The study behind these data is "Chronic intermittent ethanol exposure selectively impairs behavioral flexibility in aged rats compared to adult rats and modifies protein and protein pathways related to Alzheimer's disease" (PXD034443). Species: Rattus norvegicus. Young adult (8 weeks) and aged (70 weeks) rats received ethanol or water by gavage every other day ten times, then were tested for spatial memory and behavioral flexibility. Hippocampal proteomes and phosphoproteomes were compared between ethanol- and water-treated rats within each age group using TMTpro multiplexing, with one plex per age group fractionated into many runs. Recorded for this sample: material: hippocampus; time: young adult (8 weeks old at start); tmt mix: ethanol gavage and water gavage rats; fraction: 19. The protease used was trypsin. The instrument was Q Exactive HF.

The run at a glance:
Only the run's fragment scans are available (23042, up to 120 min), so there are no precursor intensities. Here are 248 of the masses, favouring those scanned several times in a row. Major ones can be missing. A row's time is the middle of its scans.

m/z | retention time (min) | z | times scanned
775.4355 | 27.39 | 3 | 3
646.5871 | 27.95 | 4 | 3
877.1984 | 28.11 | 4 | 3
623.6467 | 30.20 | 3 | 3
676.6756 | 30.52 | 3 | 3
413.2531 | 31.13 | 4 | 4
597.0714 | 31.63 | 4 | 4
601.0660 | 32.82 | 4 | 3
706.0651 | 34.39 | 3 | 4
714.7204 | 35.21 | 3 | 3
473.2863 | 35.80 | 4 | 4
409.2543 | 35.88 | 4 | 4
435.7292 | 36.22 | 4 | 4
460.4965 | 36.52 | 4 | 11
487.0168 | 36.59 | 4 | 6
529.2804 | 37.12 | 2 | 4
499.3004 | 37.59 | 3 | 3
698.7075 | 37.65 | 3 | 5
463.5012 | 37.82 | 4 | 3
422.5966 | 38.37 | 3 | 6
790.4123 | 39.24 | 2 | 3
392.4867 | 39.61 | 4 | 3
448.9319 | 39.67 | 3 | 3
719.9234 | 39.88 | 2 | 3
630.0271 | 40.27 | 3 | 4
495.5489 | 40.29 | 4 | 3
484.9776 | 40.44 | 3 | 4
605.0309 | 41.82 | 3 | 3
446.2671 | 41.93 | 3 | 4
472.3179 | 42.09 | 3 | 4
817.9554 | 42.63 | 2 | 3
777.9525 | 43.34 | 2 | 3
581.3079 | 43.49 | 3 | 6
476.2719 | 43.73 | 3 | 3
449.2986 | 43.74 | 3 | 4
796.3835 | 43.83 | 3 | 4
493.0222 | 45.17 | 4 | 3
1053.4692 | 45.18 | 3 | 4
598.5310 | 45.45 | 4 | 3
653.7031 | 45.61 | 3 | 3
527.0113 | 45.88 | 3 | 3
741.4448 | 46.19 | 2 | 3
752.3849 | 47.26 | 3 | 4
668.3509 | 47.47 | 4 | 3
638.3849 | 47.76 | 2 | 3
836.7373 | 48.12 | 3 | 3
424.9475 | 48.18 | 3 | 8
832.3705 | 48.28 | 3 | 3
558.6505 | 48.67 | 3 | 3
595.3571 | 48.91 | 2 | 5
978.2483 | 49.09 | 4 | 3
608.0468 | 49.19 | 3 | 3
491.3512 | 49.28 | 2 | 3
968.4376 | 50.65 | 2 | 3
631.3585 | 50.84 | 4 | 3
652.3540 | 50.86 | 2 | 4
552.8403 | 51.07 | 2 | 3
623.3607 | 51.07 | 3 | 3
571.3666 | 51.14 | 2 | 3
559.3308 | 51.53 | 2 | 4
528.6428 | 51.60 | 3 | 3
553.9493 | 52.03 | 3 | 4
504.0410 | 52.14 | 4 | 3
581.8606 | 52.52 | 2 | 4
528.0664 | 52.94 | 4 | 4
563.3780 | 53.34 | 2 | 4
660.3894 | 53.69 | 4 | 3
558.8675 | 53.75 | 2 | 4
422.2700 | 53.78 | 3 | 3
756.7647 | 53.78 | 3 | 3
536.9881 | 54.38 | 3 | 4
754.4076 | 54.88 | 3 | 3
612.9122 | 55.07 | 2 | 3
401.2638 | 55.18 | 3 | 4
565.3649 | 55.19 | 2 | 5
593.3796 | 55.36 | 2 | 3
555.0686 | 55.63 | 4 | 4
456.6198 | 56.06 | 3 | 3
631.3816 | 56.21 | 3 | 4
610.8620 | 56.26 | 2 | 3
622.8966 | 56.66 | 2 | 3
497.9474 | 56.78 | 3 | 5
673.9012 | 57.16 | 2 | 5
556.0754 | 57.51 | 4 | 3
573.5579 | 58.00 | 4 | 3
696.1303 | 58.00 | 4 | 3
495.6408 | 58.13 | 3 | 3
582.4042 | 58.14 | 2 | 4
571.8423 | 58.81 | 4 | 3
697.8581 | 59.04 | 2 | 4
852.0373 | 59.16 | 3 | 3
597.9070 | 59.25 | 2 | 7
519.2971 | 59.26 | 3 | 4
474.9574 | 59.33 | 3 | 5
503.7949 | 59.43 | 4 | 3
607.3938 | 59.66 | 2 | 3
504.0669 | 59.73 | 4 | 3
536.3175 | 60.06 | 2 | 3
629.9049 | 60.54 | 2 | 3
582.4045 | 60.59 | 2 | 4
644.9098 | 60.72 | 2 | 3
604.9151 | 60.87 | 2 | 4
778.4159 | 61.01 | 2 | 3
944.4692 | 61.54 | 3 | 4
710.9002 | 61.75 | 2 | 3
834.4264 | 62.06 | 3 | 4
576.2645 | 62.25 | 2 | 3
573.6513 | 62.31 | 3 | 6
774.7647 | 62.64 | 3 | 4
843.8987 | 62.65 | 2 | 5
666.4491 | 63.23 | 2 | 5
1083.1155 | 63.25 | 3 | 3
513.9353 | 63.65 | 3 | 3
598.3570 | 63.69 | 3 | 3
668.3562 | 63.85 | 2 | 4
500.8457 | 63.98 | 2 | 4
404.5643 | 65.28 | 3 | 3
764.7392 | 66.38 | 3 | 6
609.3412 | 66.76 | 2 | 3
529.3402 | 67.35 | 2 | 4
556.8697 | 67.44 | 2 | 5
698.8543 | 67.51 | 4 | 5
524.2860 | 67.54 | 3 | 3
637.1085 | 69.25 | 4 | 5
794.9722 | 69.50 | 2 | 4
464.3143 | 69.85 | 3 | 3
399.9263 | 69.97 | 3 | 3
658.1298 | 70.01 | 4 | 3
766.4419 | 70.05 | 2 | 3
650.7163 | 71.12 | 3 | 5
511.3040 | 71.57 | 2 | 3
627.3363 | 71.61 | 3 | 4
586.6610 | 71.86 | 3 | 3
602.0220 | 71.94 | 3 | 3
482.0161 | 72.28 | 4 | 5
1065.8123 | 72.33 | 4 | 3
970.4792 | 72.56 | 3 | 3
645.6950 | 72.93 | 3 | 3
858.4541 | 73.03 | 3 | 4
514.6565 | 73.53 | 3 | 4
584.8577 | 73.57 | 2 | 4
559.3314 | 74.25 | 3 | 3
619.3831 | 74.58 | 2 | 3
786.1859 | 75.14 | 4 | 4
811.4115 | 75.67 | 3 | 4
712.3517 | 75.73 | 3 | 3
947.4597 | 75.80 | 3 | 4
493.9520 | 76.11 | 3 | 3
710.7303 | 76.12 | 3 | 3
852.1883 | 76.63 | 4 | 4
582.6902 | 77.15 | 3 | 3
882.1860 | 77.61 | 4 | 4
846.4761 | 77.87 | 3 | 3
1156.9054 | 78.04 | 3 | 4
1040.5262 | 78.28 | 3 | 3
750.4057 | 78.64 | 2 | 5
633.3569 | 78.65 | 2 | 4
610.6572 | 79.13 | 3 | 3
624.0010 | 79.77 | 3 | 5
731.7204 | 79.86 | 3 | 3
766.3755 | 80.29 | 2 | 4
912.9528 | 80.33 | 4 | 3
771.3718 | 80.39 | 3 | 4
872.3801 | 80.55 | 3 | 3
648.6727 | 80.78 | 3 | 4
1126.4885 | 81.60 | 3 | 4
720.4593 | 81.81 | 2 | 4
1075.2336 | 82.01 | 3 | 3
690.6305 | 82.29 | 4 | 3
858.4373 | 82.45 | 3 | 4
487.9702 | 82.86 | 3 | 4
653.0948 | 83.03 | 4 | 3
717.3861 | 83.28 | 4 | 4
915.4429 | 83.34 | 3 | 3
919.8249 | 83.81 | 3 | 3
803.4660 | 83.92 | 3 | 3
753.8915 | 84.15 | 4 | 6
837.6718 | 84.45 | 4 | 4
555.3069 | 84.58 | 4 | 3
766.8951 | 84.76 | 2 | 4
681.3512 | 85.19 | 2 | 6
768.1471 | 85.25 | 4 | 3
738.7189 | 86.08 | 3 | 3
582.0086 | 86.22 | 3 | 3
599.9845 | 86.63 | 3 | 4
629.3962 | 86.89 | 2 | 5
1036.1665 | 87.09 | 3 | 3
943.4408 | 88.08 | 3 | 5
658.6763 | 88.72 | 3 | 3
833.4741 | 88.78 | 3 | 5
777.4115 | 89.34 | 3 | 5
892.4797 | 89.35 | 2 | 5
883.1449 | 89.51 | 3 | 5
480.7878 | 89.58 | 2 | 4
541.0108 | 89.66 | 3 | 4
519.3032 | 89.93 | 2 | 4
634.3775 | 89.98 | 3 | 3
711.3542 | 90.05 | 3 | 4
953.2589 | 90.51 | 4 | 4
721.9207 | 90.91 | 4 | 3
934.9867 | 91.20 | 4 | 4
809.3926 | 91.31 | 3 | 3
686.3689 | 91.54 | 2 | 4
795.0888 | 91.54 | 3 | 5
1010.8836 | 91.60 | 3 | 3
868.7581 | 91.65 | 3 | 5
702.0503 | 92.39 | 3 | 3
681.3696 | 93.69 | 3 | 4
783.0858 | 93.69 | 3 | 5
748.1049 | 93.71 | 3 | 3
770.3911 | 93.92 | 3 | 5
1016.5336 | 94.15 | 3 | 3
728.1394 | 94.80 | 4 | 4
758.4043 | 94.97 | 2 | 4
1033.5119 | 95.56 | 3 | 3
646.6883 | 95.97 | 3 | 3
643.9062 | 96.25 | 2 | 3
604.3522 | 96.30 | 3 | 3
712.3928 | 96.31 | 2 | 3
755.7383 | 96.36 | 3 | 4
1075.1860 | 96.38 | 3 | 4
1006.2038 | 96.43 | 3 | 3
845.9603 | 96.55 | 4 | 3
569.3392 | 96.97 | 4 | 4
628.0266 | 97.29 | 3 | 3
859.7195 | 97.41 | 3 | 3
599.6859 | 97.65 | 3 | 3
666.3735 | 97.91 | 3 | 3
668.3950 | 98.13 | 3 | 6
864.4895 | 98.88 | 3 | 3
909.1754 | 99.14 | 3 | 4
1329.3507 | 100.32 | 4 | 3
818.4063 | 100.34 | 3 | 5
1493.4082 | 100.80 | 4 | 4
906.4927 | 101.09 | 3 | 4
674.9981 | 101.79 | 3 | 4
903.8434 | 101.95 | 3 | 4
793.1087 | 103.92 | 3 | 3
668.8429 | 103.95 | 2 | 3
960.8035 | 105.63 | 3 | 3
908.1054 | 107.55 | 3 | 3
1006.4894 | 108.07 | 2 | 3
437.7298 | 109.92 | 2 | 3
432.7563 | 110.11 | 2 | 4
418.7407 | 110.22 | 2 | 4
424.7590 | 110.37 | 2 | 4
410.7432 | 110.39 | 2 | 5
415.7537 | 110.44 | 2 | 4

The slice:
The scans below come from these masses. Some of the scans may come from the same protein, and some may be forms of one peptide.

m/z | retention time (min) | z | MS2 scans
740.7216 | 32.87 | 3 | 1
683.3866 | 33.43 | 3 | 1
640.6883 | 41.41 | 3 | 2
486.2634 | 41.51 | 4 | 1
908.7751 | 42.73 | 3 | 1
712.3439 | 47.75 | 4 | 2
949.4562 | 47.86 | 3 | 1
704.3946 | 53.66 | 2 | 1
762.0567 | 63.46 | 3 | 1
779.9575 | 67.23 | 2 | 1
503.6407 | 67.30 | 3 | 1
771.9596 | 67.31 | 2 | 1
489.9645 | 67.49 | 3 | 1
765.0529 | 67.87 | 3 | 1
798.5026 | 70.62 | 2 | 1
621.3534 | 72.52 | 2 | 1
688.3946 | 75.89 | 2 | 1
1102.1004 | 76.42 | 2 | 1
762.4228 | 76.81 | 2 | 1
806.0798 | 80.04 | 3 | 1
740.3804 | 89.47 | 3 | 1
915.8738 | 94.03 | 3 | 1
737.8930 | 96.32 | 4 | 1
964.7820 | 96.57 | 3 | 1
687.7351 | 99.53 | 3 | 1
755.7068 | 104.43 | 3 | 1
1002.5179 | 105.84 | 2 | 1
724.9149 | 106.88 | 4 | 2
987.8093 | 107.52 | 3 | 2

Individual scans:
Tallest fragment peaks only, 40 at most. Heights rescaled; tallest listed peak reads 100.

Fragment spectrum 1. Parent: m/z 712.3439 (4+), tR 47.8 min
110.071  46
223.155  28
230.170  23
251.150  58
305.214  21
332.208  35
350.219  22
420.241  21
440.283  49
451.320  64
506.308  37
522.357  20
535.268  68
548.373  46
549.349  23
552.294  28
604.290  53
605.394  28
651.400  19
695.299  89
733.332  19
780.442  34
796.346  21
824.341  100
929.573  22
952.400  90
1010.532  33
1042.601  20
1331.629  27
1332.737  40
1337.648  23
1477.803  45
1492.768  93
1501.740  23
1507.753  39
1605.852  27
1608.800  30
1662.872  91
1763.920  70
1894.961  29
Peaks accounted for: y1 451.320; y2 548.373; y3 605.394; y7 929.573; y10 1332.737; y11 1492.768; y12 1605.852; y13 1662.872; y14 1763.920; y15 1894.961; b1 420.241; b2 535.268; b3 695.299; b4 824.341; b5 952.400; a4 796.346; whole tag 305.214
Proposed peptide: [TMTpro]-DDC[Carbamidomethyl]EQMTGLC[Carbamidomethyl]SC[Carbamidomethyl]RPGVAGPK[TMTpro] 99%
Source protein: Agrin (Agrn, P25304)

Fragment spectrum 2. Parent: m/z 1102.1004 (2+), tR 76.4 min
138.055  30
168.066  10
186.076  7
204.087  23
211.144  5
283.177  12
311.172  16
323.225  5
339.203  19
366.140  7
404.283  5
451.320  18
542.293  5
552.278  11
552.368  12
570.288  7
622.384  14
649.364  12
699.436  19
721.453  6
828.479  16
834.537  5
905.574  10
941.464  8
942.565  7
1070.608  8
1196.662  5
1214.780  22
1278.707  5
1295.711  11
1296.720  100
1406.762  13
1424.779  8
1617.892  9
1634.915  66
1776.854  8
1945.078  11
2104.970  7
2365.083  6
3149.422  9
Peaks accounted for: y1 451.320; y2 552.368; y3 699.436; y4 828.479; y6 1070.608; y8 1295.711; b7 570.288; b7-H2O 552.278; a7 542.293; PGGV internal 311.172; PLQ internal 339.203
Proposed peptide: TSAPGGVPLQPQELEFTK[TMTpro] 90%
Source protein: Cytochrome b-c1 complex subunit 2, mitochondrial (Uqcrc2, P32551)

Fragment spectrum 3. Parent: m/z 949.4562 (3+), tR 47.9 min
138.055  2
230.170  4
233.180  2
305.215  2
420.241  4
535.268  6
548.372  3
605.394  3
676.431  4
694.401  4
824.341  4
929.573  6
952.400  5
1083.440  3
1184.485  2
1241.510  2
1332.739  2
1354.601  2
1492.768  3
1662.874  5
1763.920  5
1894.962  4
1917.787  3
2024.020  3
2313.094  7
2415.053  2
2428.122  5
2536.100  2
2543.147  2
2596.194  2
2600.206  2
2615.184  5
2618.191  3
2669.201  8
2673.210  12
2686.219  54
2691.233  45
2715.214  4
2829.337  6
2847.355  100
The same neutral mass as scan 1, in a different charge state and at about the same time. The peaks in common include that scan's y2, y3, y7, y10, y11, y13, y14 and y15.
Peaks accounted for: y2 548.372; y3 605.394; y4 676.431; y7 929.573; y10 1332.739; y11 1492.768; y13 1662.874; y14 1763.920; y15 1894.962; b1 420.241; b2 535.268; b4 824.341; b5 952.400; b6 1083.440; b7 1184.485; b8 1241.510; b9 1354.601; b13 1917.787; whole tag 305.215
Proposed peptide: [TMTpro]-DDC[Carbamidomethyl]EQMTGLC[Carbamidomethyl]SC[Carbamidomethyl]RPGVAGPK[TMTpro] 99%
Source protein: Agrin (Agrn, P25304)

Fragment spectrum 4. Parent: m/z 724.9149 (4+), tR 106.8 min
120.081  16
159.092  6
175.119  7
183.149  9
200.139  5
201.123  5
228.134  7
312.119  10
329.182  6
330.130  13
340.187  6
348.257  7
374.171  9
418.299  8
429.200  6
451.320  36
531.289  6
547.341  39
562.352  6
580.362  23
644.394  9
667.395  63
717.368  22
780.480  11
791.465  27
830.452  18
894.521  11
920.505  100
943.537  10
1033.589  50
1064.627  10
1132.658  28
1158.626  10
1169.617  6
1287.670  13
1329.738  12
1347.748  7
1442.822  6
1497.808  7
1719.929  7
Peaks accounted for: y1 451.320; y2 580.362; y3 667.395; y4 780.480; y5 894.521; y7 1064.627; b1 418.299; b2 547.341; b3 644.394; b4 791.465; b5 920.505; b6 1033.589; b7 1132.658; b9 1347.748; b12 1719.929; y2-H2O 562.352; b9-H2O 1329.738; b10-H2O 1442.822; VQ-CO internal 200.139; SL internal 201.123; VQ internal 228.134; QSL internal 329.182; EPF internal 374.171; imm(F) 120.081
Proposed peptide: [TMTpro]-IEPFEIVQSLQMLGLNISEK[TMTpro] 99%
Source protein: Mitochondrial adenyl nucleotide antiporter SLC25A24 (Slc25a24, B1WC67)

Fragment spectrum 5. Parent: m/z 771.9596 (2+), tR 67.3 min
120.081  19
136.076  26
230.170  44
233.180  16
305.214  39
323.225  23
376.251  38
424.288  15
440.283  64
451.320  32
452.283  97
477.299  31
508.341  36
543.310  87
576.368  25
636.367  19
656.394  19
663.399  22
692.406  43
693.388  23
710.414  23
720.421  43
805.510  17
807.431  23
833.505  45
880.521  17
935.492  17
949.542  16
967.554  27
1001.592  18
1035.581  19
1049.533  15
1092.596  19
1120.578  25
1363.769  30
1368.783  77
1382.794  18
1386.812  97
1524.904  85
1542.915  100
Peaks accounted for: y1 451.320; y2 508.341; y3 710.414; y5 880.521; y6 967.554; b1 376.251; b2 477.299; b3 576.368; b4 663.399; b5 720.421; b6 833.505; b7 1035.581; b8 1092.596; y3-H2O 692.406; y3-NH3 693.388; y6-H2O 949.542; a6 805.510; precursor 1542.915; whole tag 305.214
Proposed peptide: [TMTpro]-ATVSGLW[Oxidation]GK[TMTpro] 90%
Source protein: Hemoglobin subunit beta-2 (P11517) (or a close relative)

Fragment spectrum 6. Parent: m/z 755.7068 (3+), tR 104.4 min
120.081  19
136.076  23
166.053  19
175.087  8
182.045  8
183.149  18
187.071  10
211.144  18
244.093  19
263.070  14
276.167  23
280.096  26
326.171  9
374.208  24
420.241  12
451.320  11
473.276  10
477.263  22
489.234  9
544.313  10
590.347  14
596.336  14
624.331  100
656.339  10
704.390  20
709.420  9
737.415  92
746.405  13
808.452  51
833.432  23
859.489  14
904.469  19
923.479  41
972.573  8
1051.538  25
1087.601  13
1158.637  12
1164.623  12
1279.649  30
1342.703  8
Peaks accounted for: y1 166.053; y2 280.096; b1 420.241; b2 477.263; b3 624.331; b4 737.415; b5 808.452; b6 923.479; b7 1051.538; b8 1164.623; b9 1279.649; y2-NH3 263.070; a3 596.336; a4 709.420; PI-CO internal 183.149; AD internal 187.071; PI internal 211.144; DQ internal 244.093; LDP internal 326.171; PIY internal 374.208; PIYV internal 473.276; DPIY internal 489.234; PIYVA internal 544.313; imm(F) 120.081; imm(Y) 136.076
Proposed peptide: [TMTpro]-DGFLADQLDPIYVAYNM[Oxidation] 99%
Source protein: Disco-interacting protein 2 homolog C (Dip2c, D3ZZB0)

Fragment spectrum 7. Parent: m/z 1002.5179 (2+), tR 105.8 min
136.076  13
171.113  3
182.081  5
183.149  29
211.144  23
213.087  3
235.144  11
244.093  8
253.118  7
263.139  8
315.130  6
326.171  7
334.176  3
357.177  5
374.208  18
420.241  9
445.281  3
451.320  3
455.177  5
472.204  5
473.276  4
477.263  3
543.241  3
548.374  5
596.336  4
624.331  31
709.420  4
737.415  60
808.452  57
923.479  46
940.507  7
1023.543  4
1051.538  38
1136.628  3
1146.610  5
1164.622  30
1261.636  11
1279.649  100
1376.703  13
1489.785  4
Compared with scan 6, the neutral mass is about 261.08 Da lighter. The peaks in common include scan 6's b2, b3, b4, b5, b6, b7, b8 and b9.
Peaks accounted for: y1 182.081; y2 253.118; b1 420.241; b2 477.263; b3 624.331; b4 737.415; b5 808.452; b6 923.479; b7 1051.538; b8 1164.622; b9 1279.649; b10 1376.703; b11 1489.785; y3-H2O 334.176; b8-H2O 1146.610; b9-H2O 1261.636; a3 596.336; a4 709.420; a7 1023.543; a8 1136.628; VA internal 171.113; PI-CO internal 183.149; PI internal 211.144; DP internal 213.087; YV-CO internal 235.144; DQ internal 244.093; YV internal 263.139; ADQ internal 315.130; LDP internal 326.171; DQL internal 357.177; PIY internal 374.208; DQLD internal 472.204; PIYV internal 473.276; imm(Y) 136.076
Proposed peptide: [TMTpro]-DGFLADQLDPIYVAY 99%
Source protein: Disco-interacting protein 2 homolog C (Dip2c, D3ZZB0)

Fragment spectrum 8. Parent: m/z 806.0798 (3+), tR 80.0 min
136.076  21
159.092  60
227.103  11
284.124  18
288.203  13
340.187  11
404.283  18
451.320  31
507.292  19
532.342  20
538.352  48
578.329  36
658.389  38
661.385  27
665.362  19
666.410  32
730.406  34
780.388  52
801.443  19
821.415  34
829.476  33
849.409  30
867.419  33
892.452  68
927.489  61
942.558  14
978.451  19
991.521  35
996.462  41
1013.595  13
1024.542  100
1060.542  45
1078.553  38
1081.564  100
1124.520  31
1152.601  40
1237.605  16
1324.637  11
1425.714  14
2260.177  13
Peaks accounted for: y2 288.203; y6 658.389; y9 927.489; y10 1024.542; y11 1081.564; y12 1152.601; y14 1425.714; b1 404.283; b2 532.342; b3 661.385; b4 821.415; b5 892.452; b6 991.521; b7 1078.553; b7-H2O 1060.542; imm(W) 159.092
Proposed peptide: [TMTpro]-VQEC[Carbamidomethyl]AVSWAGPPGDLGAEIR 99%
Source protein: Membrane-associated guanylate kinase, WW and PDZ domain-containing protein 3 (Magi3, Q9JK71)

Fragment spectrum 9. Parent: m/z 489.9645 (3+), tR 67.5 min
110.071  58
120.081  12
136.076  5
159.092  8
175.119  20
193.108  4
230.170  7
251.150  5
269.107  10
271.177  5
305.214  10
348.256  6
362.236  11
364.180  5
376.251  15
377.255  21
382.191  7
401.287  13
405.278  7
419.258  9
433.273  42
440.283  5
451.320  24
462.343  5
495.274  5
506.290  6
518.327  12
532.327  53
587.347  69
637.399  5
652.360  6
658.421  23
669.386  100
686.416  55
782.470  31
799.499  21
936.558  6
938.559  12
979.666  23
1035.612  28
Peaks accounted for: y1 175.119; y3 401.287; y4 532.327; y5 669.386; y6 782.470; y8 938.559; y9 1035.612; b1 362.236; b2 433.273; b4 587.347; b5 686.416; b6 799.499; b7 936.558; y2-NH3 271.177; y5-NH3 652.360; a2 405.278; a5 658.421; IH internal 251.150; HM internal 269.107; IHM internal 382.191; IHML internal 495.274; imm(H) 110.071; whole tag 305.214
Proposed peptide: [TMTpro]-GAPGVIHMLLR 99%
Source protein: LanC-like protein 2 (Lancl2, F7EU69)

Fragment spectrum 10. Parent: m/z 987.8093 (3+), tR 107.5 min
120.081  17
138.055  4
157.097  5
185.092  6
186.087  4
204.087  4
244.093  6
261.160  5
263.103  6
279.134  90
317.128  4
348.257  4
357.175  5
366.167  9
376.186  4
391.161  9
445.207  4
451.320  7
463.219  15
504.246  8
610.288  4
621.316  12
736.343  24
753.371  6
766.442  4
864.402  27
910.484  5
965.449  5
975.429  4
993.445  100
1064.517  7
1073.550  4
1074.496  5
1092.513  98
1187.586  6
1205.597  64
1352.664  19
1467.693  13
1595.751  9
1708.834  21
Peaks accounted for: y2 279.134; y3 366.167; y4 463.219; y5 610.288; b4 621.316; b5 736.343; b6 864.402; b7 993.445; b8 1092.513; b9 1205.597; b10 1352.664; b11 1467.693; b12 1595.751; b13 1708.834; y4-H2O 445.207; b7-H2O 975.429; b8-H2O 1074.496; b9-H2O 1187.586; a7 965.449; a8 1064.517; PS-CO internal 157.097; PS internal 185.092; GQ internal 186.087; DQ internal 244.093; LF internal 261.160; FD internal 263.103; MGQ internal 317.128; QEV internal 357.175; LFD internal 376.186; FDQ internal 391.161; LFDQ internal 504.246; imm(F) 120.081
Proposed peptide: [TMTpro]-GSGDDQEVLFDQILMGQVDFPSPY 99%
Source protein: Serine/threonine-protein kinase DCLK1 (Dclk1, O08875)

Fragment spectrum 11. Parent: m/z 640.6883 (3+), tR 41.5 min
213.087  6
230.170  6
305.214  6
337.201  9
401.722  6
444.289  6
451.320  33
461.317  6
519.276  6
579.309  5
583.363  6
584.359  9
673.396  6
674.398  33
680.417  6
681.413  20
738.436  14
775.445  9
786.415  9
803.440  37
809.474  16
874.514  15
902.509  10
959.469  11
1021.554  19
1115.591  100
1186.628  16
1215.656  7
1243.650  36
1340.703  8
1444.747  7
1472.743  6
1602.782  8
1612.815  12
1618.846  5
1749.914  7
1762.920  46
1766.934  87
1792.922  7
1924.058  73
Peaks accounted for: y1 451.320; b1 461.317; b3 673.396; b3++ 337.201; b4++ 401.722; whole tag 305.214
Proposed peptide: [TMTpro]-RPDEVPDAGPMK[TMTpro] 90%
Source protein: Neuroplastin (Nptn, P97546)

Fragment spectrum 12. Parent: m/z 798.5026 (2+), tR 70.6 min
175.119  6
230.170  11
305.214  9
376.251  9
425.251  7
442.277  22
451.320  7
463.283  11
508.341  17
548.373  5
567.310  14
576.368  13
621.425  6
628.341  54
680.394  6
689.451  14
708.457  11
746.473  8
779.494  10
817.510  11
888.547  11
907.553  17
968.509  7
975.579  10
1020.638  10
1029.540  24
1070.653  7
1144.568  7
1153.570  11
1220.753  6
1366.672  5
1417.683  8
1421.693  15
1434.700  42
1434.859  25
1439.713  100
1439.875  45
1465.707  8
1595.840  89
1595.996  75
Peaks accounted for: y1 451.320; y2 508.341; y3 621.425; y4 708.457; y5 779.494; y7 907.553; y8 1020.638; y10 1220.753; b1 376.251; b2 463.283; b3 576.368; b4 689.451; b5 746.473; b6 817.510; b7 888.547; b8 975.579; b9-H2O 1070.653; a3 548.373; precursor 1595.996; whole tag 305.214
Proposed peptide: [TMTpro]-ASILGAASIGK[TMTpro] 99%
Source protein: DDHD domain containing 1 (Ddhd1, A0A8I5ZSB2)

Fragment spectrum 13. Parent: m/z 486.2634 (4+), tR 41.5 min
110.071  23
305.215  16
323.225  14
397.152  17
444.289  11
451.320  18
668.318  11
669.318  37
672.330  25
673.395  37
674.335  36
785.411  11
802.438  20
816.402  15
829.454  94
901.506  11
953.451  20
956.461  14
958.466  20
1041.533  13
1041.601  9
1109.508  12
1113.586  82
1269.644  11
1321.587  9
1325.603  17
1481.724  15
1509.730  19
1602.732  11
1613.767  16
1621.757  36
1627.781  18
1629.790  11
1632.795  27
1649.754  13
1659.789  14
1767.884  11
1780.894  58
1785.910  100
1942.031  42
Peaks accounted for: none
Proposed peptide: no peptide assigned

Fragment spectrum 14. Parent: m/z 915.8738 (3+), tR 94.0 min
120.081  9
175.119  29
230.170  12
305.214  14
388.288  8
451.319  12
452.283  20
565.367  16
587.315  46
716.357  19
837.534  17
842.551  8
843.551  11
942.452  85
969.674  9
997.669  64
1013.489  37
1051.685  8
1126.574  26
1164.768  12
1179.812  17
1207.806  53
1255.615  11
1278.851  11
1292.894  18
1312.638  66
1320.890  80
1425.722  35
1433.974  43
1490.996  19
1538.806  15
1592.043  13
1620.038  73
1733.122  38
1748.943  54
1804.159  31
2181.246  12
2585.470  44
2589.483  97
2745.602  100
Peaks accounted for: y1 175.119; y5 587.315; y6 716.357; y8 942.452; y9 1013.489; y10 1126.574; y11 1255.615; y12 1312.638; y13 1425.722; y14 1538.806; y16 1748.943; y17 2181.246; b1 452.283; b2 565.367; b3 997.669; b5 1207.806; b6 1320.890; b7 1433.974; b8 1490.996; b9 1620.038; b10 1733.122; b11 1804.159; a3 969.674; a5 1179.812; a6 1292.894; a9 1592.043; precursor 2745.602; imm(F) 120.081; whole tag 305.214
Proposed peptide: [TMTpro]-FLK[TMTpro]PLLIGELAPEEPSLDR 99%
Source protein: Acyl-CoA 6-desaturase (Fads2, Q9Z122)

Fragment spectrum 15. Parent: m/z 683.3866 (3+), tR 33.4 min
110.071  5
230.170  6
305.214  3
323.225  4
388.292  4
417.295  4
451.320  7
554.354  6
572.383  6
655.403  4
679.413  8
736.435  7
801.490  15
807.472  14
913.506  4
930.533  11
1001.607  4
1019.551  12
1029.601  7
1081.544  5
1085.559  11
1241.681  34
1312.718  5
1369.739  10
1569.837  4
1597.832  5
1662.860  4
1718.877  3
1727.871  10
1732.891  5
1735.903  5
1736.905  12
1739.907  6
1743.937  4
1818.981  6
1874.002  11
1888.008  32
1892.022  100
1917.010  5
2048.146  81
Peaks accounted for: y1 451.320; y3 679.413; y4 736.435; y5 807.472; y7 1019.551; b4 801.490; b5 930.533; b6 1029.601; b8 1241.681; b9 1312.718; b10 1369.739; b12 1597.832; b2-NH3 572.383; b5-NH3 913.506; a6 1001.607; a12 1569.837; precursor 2048.146; whole tag 305.214
Proposed peptide: K[TMTpro]RPDEVPDAGPMK[TMTpro] 70% / [TMTpro]-KRPDEVPDAGPMK[TMTpro] 30%
Positional isomers that this scan does not fully resolve.
Source protein: Neuroplastin (Nptn, P97546)

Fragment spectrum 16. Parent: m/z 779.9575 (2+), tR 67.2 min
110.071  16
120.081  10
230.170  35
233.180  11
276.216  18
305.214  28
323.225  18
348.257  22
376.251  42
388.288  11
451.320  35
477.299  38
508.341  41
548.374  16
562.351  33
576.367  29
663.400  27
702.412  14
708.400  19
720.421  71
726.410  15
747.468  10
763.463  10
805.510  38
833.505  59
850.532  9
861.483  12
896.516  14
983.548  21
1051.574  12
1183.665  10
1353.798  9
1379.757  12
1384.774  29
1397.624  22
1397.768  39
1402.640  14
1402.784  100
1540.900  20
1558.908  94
Compared with scan 5, the neutral mass is about 16.00 Da heavier. Shared peaks include scan 5's b1, b2, b3, b4, b5, b6, y1 and y2. Shifted by that mass: scan 5's b7 to 1051.574, y3 to 726.410, y5 to 896.516, y6 to 983.548.
Peaks accounted for: y1 451.320; y2 508.341; y3 726.410; y5 896.516; y6 983.548; y8 1183.665; b1 376.251; b2 477.299; b3 576.367; b4 663.400; b5 720.421; b6 833.505; b7 1051.574; y3-H2O 708.400; b5-H2O 702.412; a1 348.257; a3 548.374; a6 805.510; precursor 1558.908; whole tag 305.214
Proposed peptide: [TMTpro]-ATVSGLW[Dioxidation]GK[TMTpro] 90%
Source protein: Hemoglobin subunit beta-2 (P11517) (or a close relative)

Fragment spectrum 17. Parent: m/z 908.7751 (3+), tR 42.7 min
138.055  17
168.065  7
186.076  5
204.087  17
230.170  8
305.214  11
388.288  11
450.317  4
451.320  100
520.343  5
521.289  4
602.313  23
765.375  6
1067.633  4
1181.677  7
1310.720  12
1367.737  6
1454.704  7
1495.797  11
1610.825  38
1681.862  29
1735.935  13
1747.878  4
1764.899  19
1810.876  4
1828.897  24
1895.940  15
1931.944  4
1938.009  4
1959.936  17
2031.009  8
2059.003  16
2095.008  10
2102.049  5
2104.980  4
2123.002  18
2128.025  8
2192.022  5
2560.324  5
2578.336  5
Peaks accounted for: y1 451.320; y2 602.313; y3 765.375; b2 521.289; b4 1067.633; b5 1181.677; b6 1310.720; b7 1367.737; b8 1495.797; b9 1610.825; b10 1681.862; b11 1828.897; b12 1959.936; b13 2123.002; b11-CH4SO 1764.899; b11-H2O 1810.876; b12-CH4SO 1895.940; b13-CH4SO 2059.003; b13-H2O 2104.980; a12 1931.944; a13 2095.008; whole tag 305.214
Proposed peptide: [TMTpro]-SENK[TMTpro]NEGQDAM[Oxidation]MYC[Trioxidation]K[TMTpro] 65% / [TMTpro]-SENK[TMTpro]NEGQDAMM[Oxidation]YC[Trioxidation]K[TMTpro] 25%
Positional isomers that this scan does not fully resolve.
Source protein: Neuroplastin (Nptn, P97546)

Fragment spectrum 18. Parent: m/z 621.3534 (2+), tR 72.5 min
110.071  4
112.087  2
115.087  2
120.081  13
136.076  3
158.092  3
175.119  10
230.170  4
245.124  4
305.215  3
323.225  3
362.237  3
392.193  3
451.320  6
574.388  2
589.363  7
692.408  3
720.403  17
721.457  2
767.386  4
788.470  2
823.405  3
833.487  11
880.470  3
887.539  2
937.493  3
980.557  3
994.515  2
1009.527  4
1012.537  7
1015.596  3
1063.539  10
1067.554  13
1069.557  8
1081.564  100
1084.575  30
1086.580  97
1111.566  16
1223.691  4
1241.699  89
Peaks accounted for: y1 175.119; y7 767.386; y8 880.470; b1 362.237; b4 589.363; b5 720.403; b6 833.487; b7 980.557; y1-NH3 158.092; y2-NH3 245.124; y3-NH3 392.193; a5 692.408; precursor 1241.699; imm(R-NH3) 112.087; imm(F) 120.081; whole tag 305.215
Proposed peptide: [TMTpro]-GLGGMLFSR 99%
Source protein: DDHD domain containing 1 (Ddhd1, A0A8I5ZSB2)

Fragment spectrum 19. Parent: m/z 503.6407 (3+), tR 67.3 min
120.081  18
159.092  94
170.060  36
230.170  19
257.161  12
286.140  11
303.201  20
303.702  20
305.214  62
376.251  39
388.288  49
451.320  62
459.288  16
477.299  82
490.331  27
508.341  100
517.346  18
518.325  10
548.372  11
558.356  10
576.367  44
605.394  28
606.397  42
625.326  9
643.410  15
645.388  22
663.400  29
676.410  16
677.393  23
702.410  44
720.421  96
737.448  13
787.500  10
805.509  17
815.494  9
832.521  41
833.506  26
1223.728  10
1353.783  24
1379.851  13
Peaks accounted for: none
Proposed peptide: no confident match

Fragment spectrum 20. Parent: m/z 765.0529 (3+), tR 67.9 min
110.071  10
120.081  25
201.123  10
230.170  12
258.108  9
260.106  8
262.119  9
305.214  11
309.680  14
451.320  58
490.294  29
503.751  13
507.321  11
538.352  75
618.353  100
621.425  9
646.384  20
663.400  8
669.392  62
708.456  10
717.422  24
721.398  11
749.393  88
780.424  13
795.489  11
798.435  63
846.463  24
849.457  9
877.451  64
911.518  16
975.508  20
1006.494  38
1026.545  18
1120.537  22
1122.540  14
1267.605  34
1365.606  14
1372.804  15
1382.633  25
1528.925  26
Peaks accounted for: y1 451.320; y2 538.352; y3 669.392; y4 798.435; y5 911.518; y6 1026.545; b2 490.294; b3 618.353; b4 749.393; b5 877.451; b6 1006.494; b7 1120.537; b8 1267.605; b9 1382.633; y4-H2O 780.424; b9-NH3 1365.606; a4 721.398; a5 849.457; QE internal 258.108; QM internal 260.106; NF internal 262.119; imm(F) 120.081; whole tag 305.214
Proposed peptide: [TMTpro]-GQQMQENFDIEMSK[TMTpro] 99%
Source protein: DDHD domain containing 1 (Ddhd1, A0A8I5ZSB2)

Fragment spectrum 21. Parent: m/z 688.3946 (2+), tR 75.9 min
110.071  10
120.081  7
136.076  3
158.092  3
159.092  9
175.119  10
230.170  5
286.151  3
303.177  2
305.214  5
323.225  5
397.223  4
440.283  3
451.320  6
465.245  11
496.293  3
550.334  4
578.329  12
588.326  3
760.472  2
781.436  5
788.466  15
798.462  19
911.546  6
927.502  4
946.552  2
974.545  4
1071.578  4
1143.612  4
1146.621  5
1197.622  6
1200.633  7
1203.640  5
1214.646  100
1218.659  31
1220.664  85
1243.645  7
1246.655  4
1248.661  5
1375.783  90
Peaks accounted for: y1 175.119; y3 303.177; y5 588.326; y7 798.462; y8 911.546; b1 465.245; b2 578.329; b4 788.466; b5 974.545; y1-NH3 158.092; y3-NH3 286.151; y7-NH3 781.436; a2 550.334; a4 760.472; a5 946.552; precursor 1375.783; PLW internal 397.223; PLWV internal 496.293; imm(W) 159.092; whole tag 305.214
Proposed peptide: [TMTpro]-C[Carbamidomethyl]IPLWVGAR 99%
Source protein: BOS complex subunit TMEM147 (Tmem147, Q2TA63)

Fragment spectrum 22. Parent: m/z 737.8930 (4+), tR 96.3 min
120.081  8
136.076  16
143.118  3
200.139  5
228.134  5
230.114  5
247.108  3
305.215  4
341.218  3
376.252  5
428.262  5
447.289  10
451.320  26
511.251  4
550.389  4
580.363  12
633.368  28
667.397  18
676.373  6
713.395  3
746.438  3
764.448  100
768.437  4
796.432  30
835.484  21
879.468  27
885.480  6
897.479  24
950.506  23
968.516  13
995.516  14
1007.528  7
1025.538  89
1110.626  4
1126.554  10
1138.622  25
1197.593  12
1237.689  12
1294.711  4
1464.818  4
Peaks accounted for: y1 451.320; y2 580.363; y3 667.397; y4 764.448; y5 835.484; y6 995.516; y7 1126.554; y8 1197.593; b1 376.252; b2 447.289; b3 633.368; b4 796.432; b5 897.479; b6 968.516; b7 1025.538; b8 1138.622; b9 1237.689; b10 1294.711; b12 1464.818; y4-H2O 746.438; b5-H2O 879.468; b6-H2O 950.506; b7-H2O 1007.528; a4 768.437; a8 1110.626; GGL internal 228.134; TAG internal 230.114; AGIV internal 341.218; imm(Y) 136.076; whole tag 305.215
Proposed peptide: [TMTpro]-AAWYTAGIVGGLSTVAMC[Carbamidomethyl]APSEK[TMTpro] 99%
Source protein: Growth hormone-inducible transmembrane protein (Ghitm, Q5XIA8)

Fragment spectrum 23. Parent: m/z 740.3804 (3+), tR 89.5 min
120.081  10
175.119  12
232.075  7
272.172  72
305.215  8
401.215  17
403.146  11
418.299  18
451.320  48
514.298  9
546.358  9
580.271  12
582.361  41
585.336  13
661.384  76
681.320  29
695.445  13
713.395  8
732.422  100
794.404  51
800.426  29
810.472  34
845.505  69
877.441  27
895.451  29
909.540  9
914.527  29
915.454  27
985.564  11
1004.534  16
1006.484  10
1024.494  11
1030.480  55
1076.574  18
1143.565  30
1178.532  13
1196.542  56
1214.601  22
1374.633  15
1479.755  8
Peaks accounted for: y1 175.119; y2 272.172; y3 401.215; y4 514.298; y5 585.336; y6 713.395; y7 800.426; y8 915.454; y9 1030.480; y10 1143.565; y11 1214.601; y12 1374.633; b1 418.299; b2 546.358; b3 661.384; b4 732.422; b5 845.505; b7 1076.574; C[Carbamidomethyl]A internal 232.075; whole tag 305.215
Proposed peptide: [TMTpro]-IQDALC[Carbamidomethyl]ALDDSQALEPR 99%
Source protein: Sorting nexin 19 (Snx19, D3ZXB9)

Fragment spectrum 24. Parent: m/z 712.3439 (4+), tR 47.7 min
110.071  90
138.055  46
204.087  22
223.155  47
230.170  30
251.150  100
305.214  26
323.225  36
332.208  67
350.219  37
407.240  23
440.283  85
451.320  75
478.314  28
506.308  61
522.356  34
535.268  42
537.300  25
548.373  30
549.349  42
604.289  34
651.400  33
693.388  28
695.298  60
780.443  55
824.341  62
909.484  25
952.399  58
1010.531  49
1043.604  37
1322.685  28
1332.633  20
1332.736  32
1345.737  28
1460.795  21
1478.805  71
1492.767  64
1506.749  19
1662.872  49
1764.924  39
Same precursor as scan 1 and at about the same time. Shared peaks include that scan's b3, b4, b5, y1, y2, y10, y11 and y13.
Peaks accounted for: y1 451.320; y2 548.373; y10 1332.736; y11 1492.767; y13 1662.872; b2 535.268; b3 695.298; b4 824.341; b5 952.399; whole tag 305.214
Proposed peptide: [TMTpro]-DDC[Carbamidomethyl]EQMTGLC[Carbamidomethyl]SC[Carbamidomethyl]RPGVAGPK[TMTpro] 90%
Source protein: Agrin (Agrn, P25304)

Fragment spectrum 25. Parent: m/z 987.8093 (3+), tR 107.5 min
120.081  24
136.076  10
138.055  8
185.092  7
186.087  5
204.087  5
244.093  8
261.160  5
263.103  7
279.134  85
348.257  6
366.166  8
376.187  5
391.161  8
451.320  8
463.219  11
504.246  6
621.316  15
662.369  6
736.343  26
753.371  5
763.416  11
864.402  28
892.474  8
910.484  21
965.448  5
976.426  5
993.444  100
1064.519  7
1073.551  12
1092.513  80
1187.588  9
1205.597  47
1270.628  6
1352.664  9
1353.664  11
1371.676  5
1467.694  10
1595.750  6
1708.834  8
Same precursor as scan 10 and at about the same time. The peaks in common include scan 10's b9, b10, b11, b12, b13, y2, y3 and y4.
Peaks accounted for: y2 279.134; y3 366.166; y4 463.219; b4 621.316; b5 736.343; b6 864.402; b7 993.444; b8 1092.513; b9 1205.597; b10 1352.664; b11 1467.694; b12 1595.750; b13 1708.834; b7-NH3 976.426; b9-H2O 1187.588; a7 965.448; a8 1064.519; PS internal 185.092; GQ internal 186.087; DQ internal 244.093; LF internal 261.160; FD internal 263.103; LFD internal 376.187; FDQ internal 391.161; LFDQ internal 504.246; imm(F) 120.081; imm(Y) 136.076; b10 isotope 1353.664
Proposed peptide: [TMTpro]-GSGDDQEVLFDQILMGQVDFPSPY 99%
Source protein: Serine/threonine-protein kinase DCLK1 (Dclk1, O08875)

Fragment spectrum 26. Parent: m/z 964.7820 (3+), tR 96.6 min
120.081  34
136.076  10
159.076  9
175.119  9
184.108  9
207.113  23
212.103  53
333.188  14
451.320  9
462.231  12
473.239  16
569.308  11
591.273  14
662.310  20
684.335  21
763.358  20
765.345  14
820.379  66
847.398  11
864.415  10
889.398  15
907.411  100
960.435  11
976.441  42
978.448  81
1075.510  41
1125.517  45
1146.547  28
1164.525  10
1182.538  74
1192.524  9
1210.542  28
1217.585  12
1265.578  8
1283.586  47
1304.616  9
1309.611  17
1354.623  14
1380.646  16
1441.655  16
Peaks accounted for: y1 175.119; y3 333.188; y4 462.231; y5 591.273; y6 662.310; y7 763.358; y8 820.379; y9 907.411; y10 978.448; y11 1125.517; y12 1182.538; y13 1283.586; y14 1354.623; y15 1441.655; b10 1210.542; b11 1309.611; b12 1380.646; y9-H2O 889.398; y10-H2O 960.435; y12-H2O 1164.525; y13-H2O 1265.578; b10-H2O 1192.524; a2 207.113; AS internal 159.076; PN-CO internal 184.108; PN internal 212.103; PFLD internal 473.239; PNPFL internal 569.308; PNPFLD internal 684.335; PFLDYE internal 765.345; imm(F) 120.081; imm(Y) 136.076
Proposed peptide: SFPNPFLDYEVAASATGFASGTAEETGR 99%
Source protein: LanC-like protein 2 (Lancl2, F7EU69)

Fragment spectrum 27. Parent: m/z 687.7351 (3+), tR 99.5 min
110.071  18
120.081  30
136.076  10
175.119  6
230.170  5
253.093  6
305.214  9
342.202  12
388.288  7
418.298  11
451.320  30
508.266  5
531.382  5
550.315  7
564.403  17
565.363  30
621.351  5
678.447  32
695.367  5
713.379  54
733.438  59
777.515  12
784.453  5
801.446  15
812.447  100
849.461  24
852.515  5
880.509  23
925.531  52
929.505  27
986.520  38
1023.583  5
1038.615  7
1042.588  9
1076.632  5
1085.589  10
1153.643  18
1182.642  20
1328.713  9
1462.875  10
Peaks accounted for: y1 451.320; y2 565.363; y3 678.447; y4 777.515; y6 1023.583; b3 550.315; b4 713.379; b5 812.447; b6 925.531; b7 1038.615; b8 1153.643; b4-H2O 695.367; a5 784.453; LID internal 342.202; imm(Y) 136.076; whole tag 305.214
Proposed peptide: [TMTpro]-SGTYVLIDMVLNK[TMTpro] 99%
Source protein: Receptor-type tyrosine-protein phosphatase N2 (Ptprn2, Q63475)
Likely also present: [TMTpro]-LLSDFPVHDLIFWR (3+), giving y1 175.119; y3 508.266; b2 531.382; y4 621.351; b4 733.438; y6 849.461; b5 880.509; y7 986.520; b7 1076.632; y8 1085.589; y9 1182.642; b9 1328.713

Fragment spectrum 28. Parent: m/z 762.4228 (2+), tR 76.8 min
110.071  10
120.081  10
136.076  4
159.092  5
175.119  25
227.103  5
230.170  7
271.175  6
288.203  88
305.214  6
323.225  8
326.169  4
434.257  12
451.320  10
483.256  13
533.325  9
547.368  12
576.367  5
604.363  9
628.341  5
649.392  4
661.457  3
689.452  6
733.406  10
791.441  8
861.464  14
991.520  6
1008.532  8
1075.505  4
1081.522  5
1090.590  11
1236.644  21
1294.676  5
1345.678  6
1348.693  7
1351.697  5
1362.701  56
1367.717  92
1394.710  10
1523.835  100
Peaks accounted for: y1 175.119; y2 288.203; y6 791.441; y8 991.520; y9 1090.590; b1 434.257; b2 533.325; b3 604.363; b4 733.406; b5 861.464; b6 1008.532; b8 1236.644; y2-NH3 271.175; a3 576.367; precursor 1523.835; imm(F) 120.081; whole tag 305.214
Proposed peptide: [TMTpro]-EVAEQFLN[Deamidated]IR 99%
Source protein: Cytochrome b-c1 complex subunit 2, mitochondrial (Uqcrc2, P32551)

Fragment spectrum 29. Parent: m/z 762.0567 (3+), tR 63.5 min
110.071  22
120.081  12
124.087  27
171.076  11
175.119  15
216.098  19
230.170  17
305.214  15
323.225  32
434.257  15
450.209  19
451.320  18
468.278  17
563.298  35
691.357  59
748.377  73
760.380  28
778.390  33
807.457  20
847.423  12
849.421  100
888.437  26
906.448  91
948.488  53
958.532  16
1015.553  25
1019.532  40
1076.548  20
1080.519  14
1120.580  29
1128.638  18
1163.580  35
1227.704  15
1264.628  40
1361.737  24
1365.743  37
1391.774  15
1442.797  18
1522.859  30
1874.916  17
Peaks accounted for: y1 175.119; y6 748.377; b6 847.423; imm(F) 120.081; whole tag 305.214
Proposed peptide: [TMTpro]-GGNQGEGSTELQAPMPTFR picked at isotope +3 55% / another sequence or form 45%
Source protein: Acyl-CoA 6-desaturase (Fads2, Q9Z122), if the peptide is right

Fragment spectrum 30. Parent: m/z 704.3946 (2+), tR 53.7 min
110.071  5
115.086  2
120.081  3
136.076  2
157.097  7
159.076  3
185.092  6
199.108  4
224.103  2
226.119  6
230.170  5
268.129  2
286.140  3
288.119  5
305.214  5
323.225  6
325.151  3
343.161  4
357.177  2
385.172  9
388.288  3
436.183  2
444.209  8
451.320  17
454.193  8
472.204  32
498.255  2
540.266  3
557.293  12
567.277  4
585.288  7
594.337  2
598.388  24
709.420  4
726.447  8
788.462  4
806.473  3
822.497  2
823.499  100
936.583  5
Peaks accounted for: y1 451.320; y2 598.388; y3 726.447; y4 823.499; y5 936.583; b2 185.092; b3 286.140; b4 343.161; b5 472.204; b6 585.288; y3-NH3 709.420; y4-NH3 806.473; b3-H2O 268.129; b4-H2O 325.151; b5-H2O 454.193; b6-H2O 567.277; a2 157.097; a5 444.209; a6 557.293; TG internal 159.076; PT internal 199.108; PQ internal 226.119; TGE internal 288.119; PTGE internal 385.172; PTGEI internal 498.255; imm(F) 120.081; whole tag 305.214
Proposed peptide: SPTGEIPQFK[TMTpro] 99%
Source protein: Disco-interacting protein 2 homolog C (Dip2c, D3ZZB0)

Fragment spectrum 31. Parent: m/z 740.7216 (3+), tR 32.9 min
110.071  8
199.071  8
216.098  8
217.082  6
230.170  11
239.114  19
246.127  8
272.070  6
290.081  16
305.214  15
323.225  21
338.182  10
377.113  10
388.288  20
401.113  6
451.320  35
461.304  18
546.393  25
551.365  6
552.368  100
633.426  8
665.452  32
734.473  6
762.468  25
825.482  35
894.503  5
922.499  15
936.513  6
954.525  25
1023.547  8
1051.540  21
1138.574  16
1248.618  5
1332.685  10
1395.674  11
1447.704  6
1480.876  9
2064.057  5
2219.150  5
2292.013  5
Peaks accounted for: y1 451.320; y2 552.368; y3 665.452; y4 825.482; y5 954.525; b2 546.393; b3 633.426; b4 762.468; b5 922.499; b6 1051.540; b7 1138.574; b9 1395.674; y5-H2O 936.513; b8-H2O 1248.618; a4 734.473; a5 894.503; a6 1023.547; SE-H2O internal 199.071; SQ internal 216.098; SE internal 217.082; EC[Carbamidomethyl]-H2O internal 272.070; EC[Carbamidomethyl] internal 290.081; SEC[Carbamidomethyl] internal 377.113; whole tag 305.214
Proposed peptide: LK[TMTpro]SEC[Carbamidomethyl]ESQEC[Carbamidomethyl]ITK[TMTpro] 99%
Source protein: LanC-like protein 2 (Lancl2, F7EU69)

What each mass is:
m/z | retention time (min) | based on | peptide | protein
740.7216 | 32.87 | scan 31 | LK[TMTpro]SEC[Carbamidomethyl]ESQEC[Carbamidomethyl]ITK[TMTpro] | Lancl2
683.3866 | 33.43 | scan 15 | K[TMTpro]RPDEVPDAGPMK[TMTpro] (site uncertain) | Nptn
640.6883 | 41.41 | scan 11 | [TMTpro]-RPDEVPDAGPMK[TMTpro] | Nptn
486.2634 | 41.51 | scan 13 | unknown | -
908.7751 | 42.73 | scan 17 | [TMTpro]-SENK[TMTpro]NEGQDAM[Oxidation]MYC[Trioxidation]K[TMTpro] (site uncertain) | Nptn
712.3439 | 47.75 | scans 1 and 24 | [TMTpro]-DDC[Carbamidomethyl]EQMTGLC[Carbamidomethyl]SC[Carbamidomethyl]RPGVAGPK[TMTpro] | Agrn
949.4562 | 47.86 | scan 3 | [TMTpro]-DDC[Carbamidomethyl]EQMTGLC[Carbamidomethyl]SC[Carbamidomethyl]RPGVAGPK[TMTpro] | Agrn
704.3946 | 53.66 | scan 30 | SPTGEIPQFK[TMTpro] | Dip2c
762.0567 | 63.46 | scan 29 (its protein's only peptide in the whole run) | [TMTpro]-GGNQGEGSTELQAPMPTFR picked at isotope +3 (uncertain) | Fads2, if the peptide is right (rests on one peptide)
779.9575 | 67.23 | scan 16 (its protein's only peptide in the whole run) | [TMTpro]-ATVSGLW[Dioxidation]GK[TMTpro] | Hemoglobin subunit beta-2 (P11517) (or a close relative) (rests on one peptide)
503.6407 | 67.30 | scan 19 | unknown | -
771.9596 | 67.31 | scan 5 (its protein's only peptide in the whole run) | [TMTpro]-ATVSGLW[Oxidation]GK[TMTpro] | Hemoglobin subunit beta-2 (P11517) (or a close relative) (rests on one peptide)
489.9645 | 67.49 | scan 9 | [TMTpro]-GAPGVIHMLLR | Lancl2
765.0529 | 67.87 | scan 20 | [TMTpro]-GQQMQENFDIEMSK[TMTpro] | Ddhd1
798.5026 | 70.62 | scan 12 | [TMTpro]-ASILGAASIGK[TMTpro] | Ddhd1
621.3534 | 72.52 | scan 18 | [TMTpro]-GLGGMLFSR | Ddhd1
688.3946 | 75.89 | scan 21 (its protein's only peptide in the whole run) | [TMTpro]-C[Carbamidomethyl]IPLWVGAR | Tmem147 (rests on one peptide)
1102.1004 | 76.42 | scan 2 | TSAPGGVPLQPQELEFTK[TMTpro] | Uqcrc2
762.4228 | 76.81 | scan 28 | [TMTpro]-EVAEQFLN[Deamidated]IR | Uqcrc2
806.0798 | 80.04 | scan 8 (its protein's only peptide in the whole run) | [TMTpro]-VQEC[Carbamidomethyl]AVSWAGPPGDLGAEIR | Magi3 (rests on one peptide)
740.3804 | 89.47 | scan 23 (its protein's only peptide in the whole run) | [TMTpro]-IQDALC[Carbamidomethyl]ALDDSQALEPR | Snx19 (rests on one peptide)
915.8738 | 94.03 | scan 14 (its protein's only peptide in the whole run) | [TMTpro]-FLK[TMTpro]PLLIGELAPEEPSLDR | Fads2 (rests on one peptide)
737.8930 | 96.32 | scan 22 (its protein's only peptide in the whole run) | [TMTpro]-AAWYTAGIVGGLSTVAMC[Carbamidomethyl]APSEK[TMTpro] | Ghitm (rests on one peptide)
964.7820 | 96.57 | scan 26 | SFPNPFLDYEVAASATGFASGTAEETGR | Lancl2
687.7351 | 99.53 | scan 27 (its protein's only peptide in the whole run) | [TMTpro]-SGTYVLIDMVLNK[TMTpro] | Ptprn2 (rests on one peptide)
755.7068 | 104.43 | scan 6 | [TMTpro]-DGFLADQLDPIYVAYNM[Oxidation] | Dip2c
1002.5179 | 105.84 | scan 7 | [TMTpro]-DGFLADQLDPIYVAY | Dip2c
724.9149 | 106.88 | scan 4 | [TMTpro]-IEPFEIVQSLQMLGLNISEK[TMTpro] | Slc25a24
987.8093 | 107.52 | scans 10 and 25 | [TMTpro]-GSGDDQEVLFDQILMGQVDFPSPY | Dclk1

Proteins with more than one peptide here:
- Scans 2 and 28: 2 peptides of Cytochrome b-c1 complex subunit 2, mitochondrial (Uqcrc2, P32551). These scans cover residues 24-41 and 231-240 of its 452 residues.
- Scans 6, 7 and 30: 3 peptides of Disco-interacting protein 2 homolog C (Dip2c, D3ZZB0). These scans cover residues 508-517 and 1600-1616 of its 1616 residues.
- Scans 9, 26 and 31: 3 peptides of LanC-like protein 2 (Lancl2, F7EU69). These scans cover residues 22-49, 185-197 and 343-353 of its 470 residues.
- Scans 11, 15 and 17: 3 peptides of Neuroplastin (Nptn, P97546). These scans cover residues 245-259 and 363-375 of its 393 residues.
- Scans 12, 18 and 20: 3 peptides of DDHD domain containing 1 (Ddhd1, A0A8I5ZSB2). These scans cover residues 301-314 and 762-781 of its 917 residues.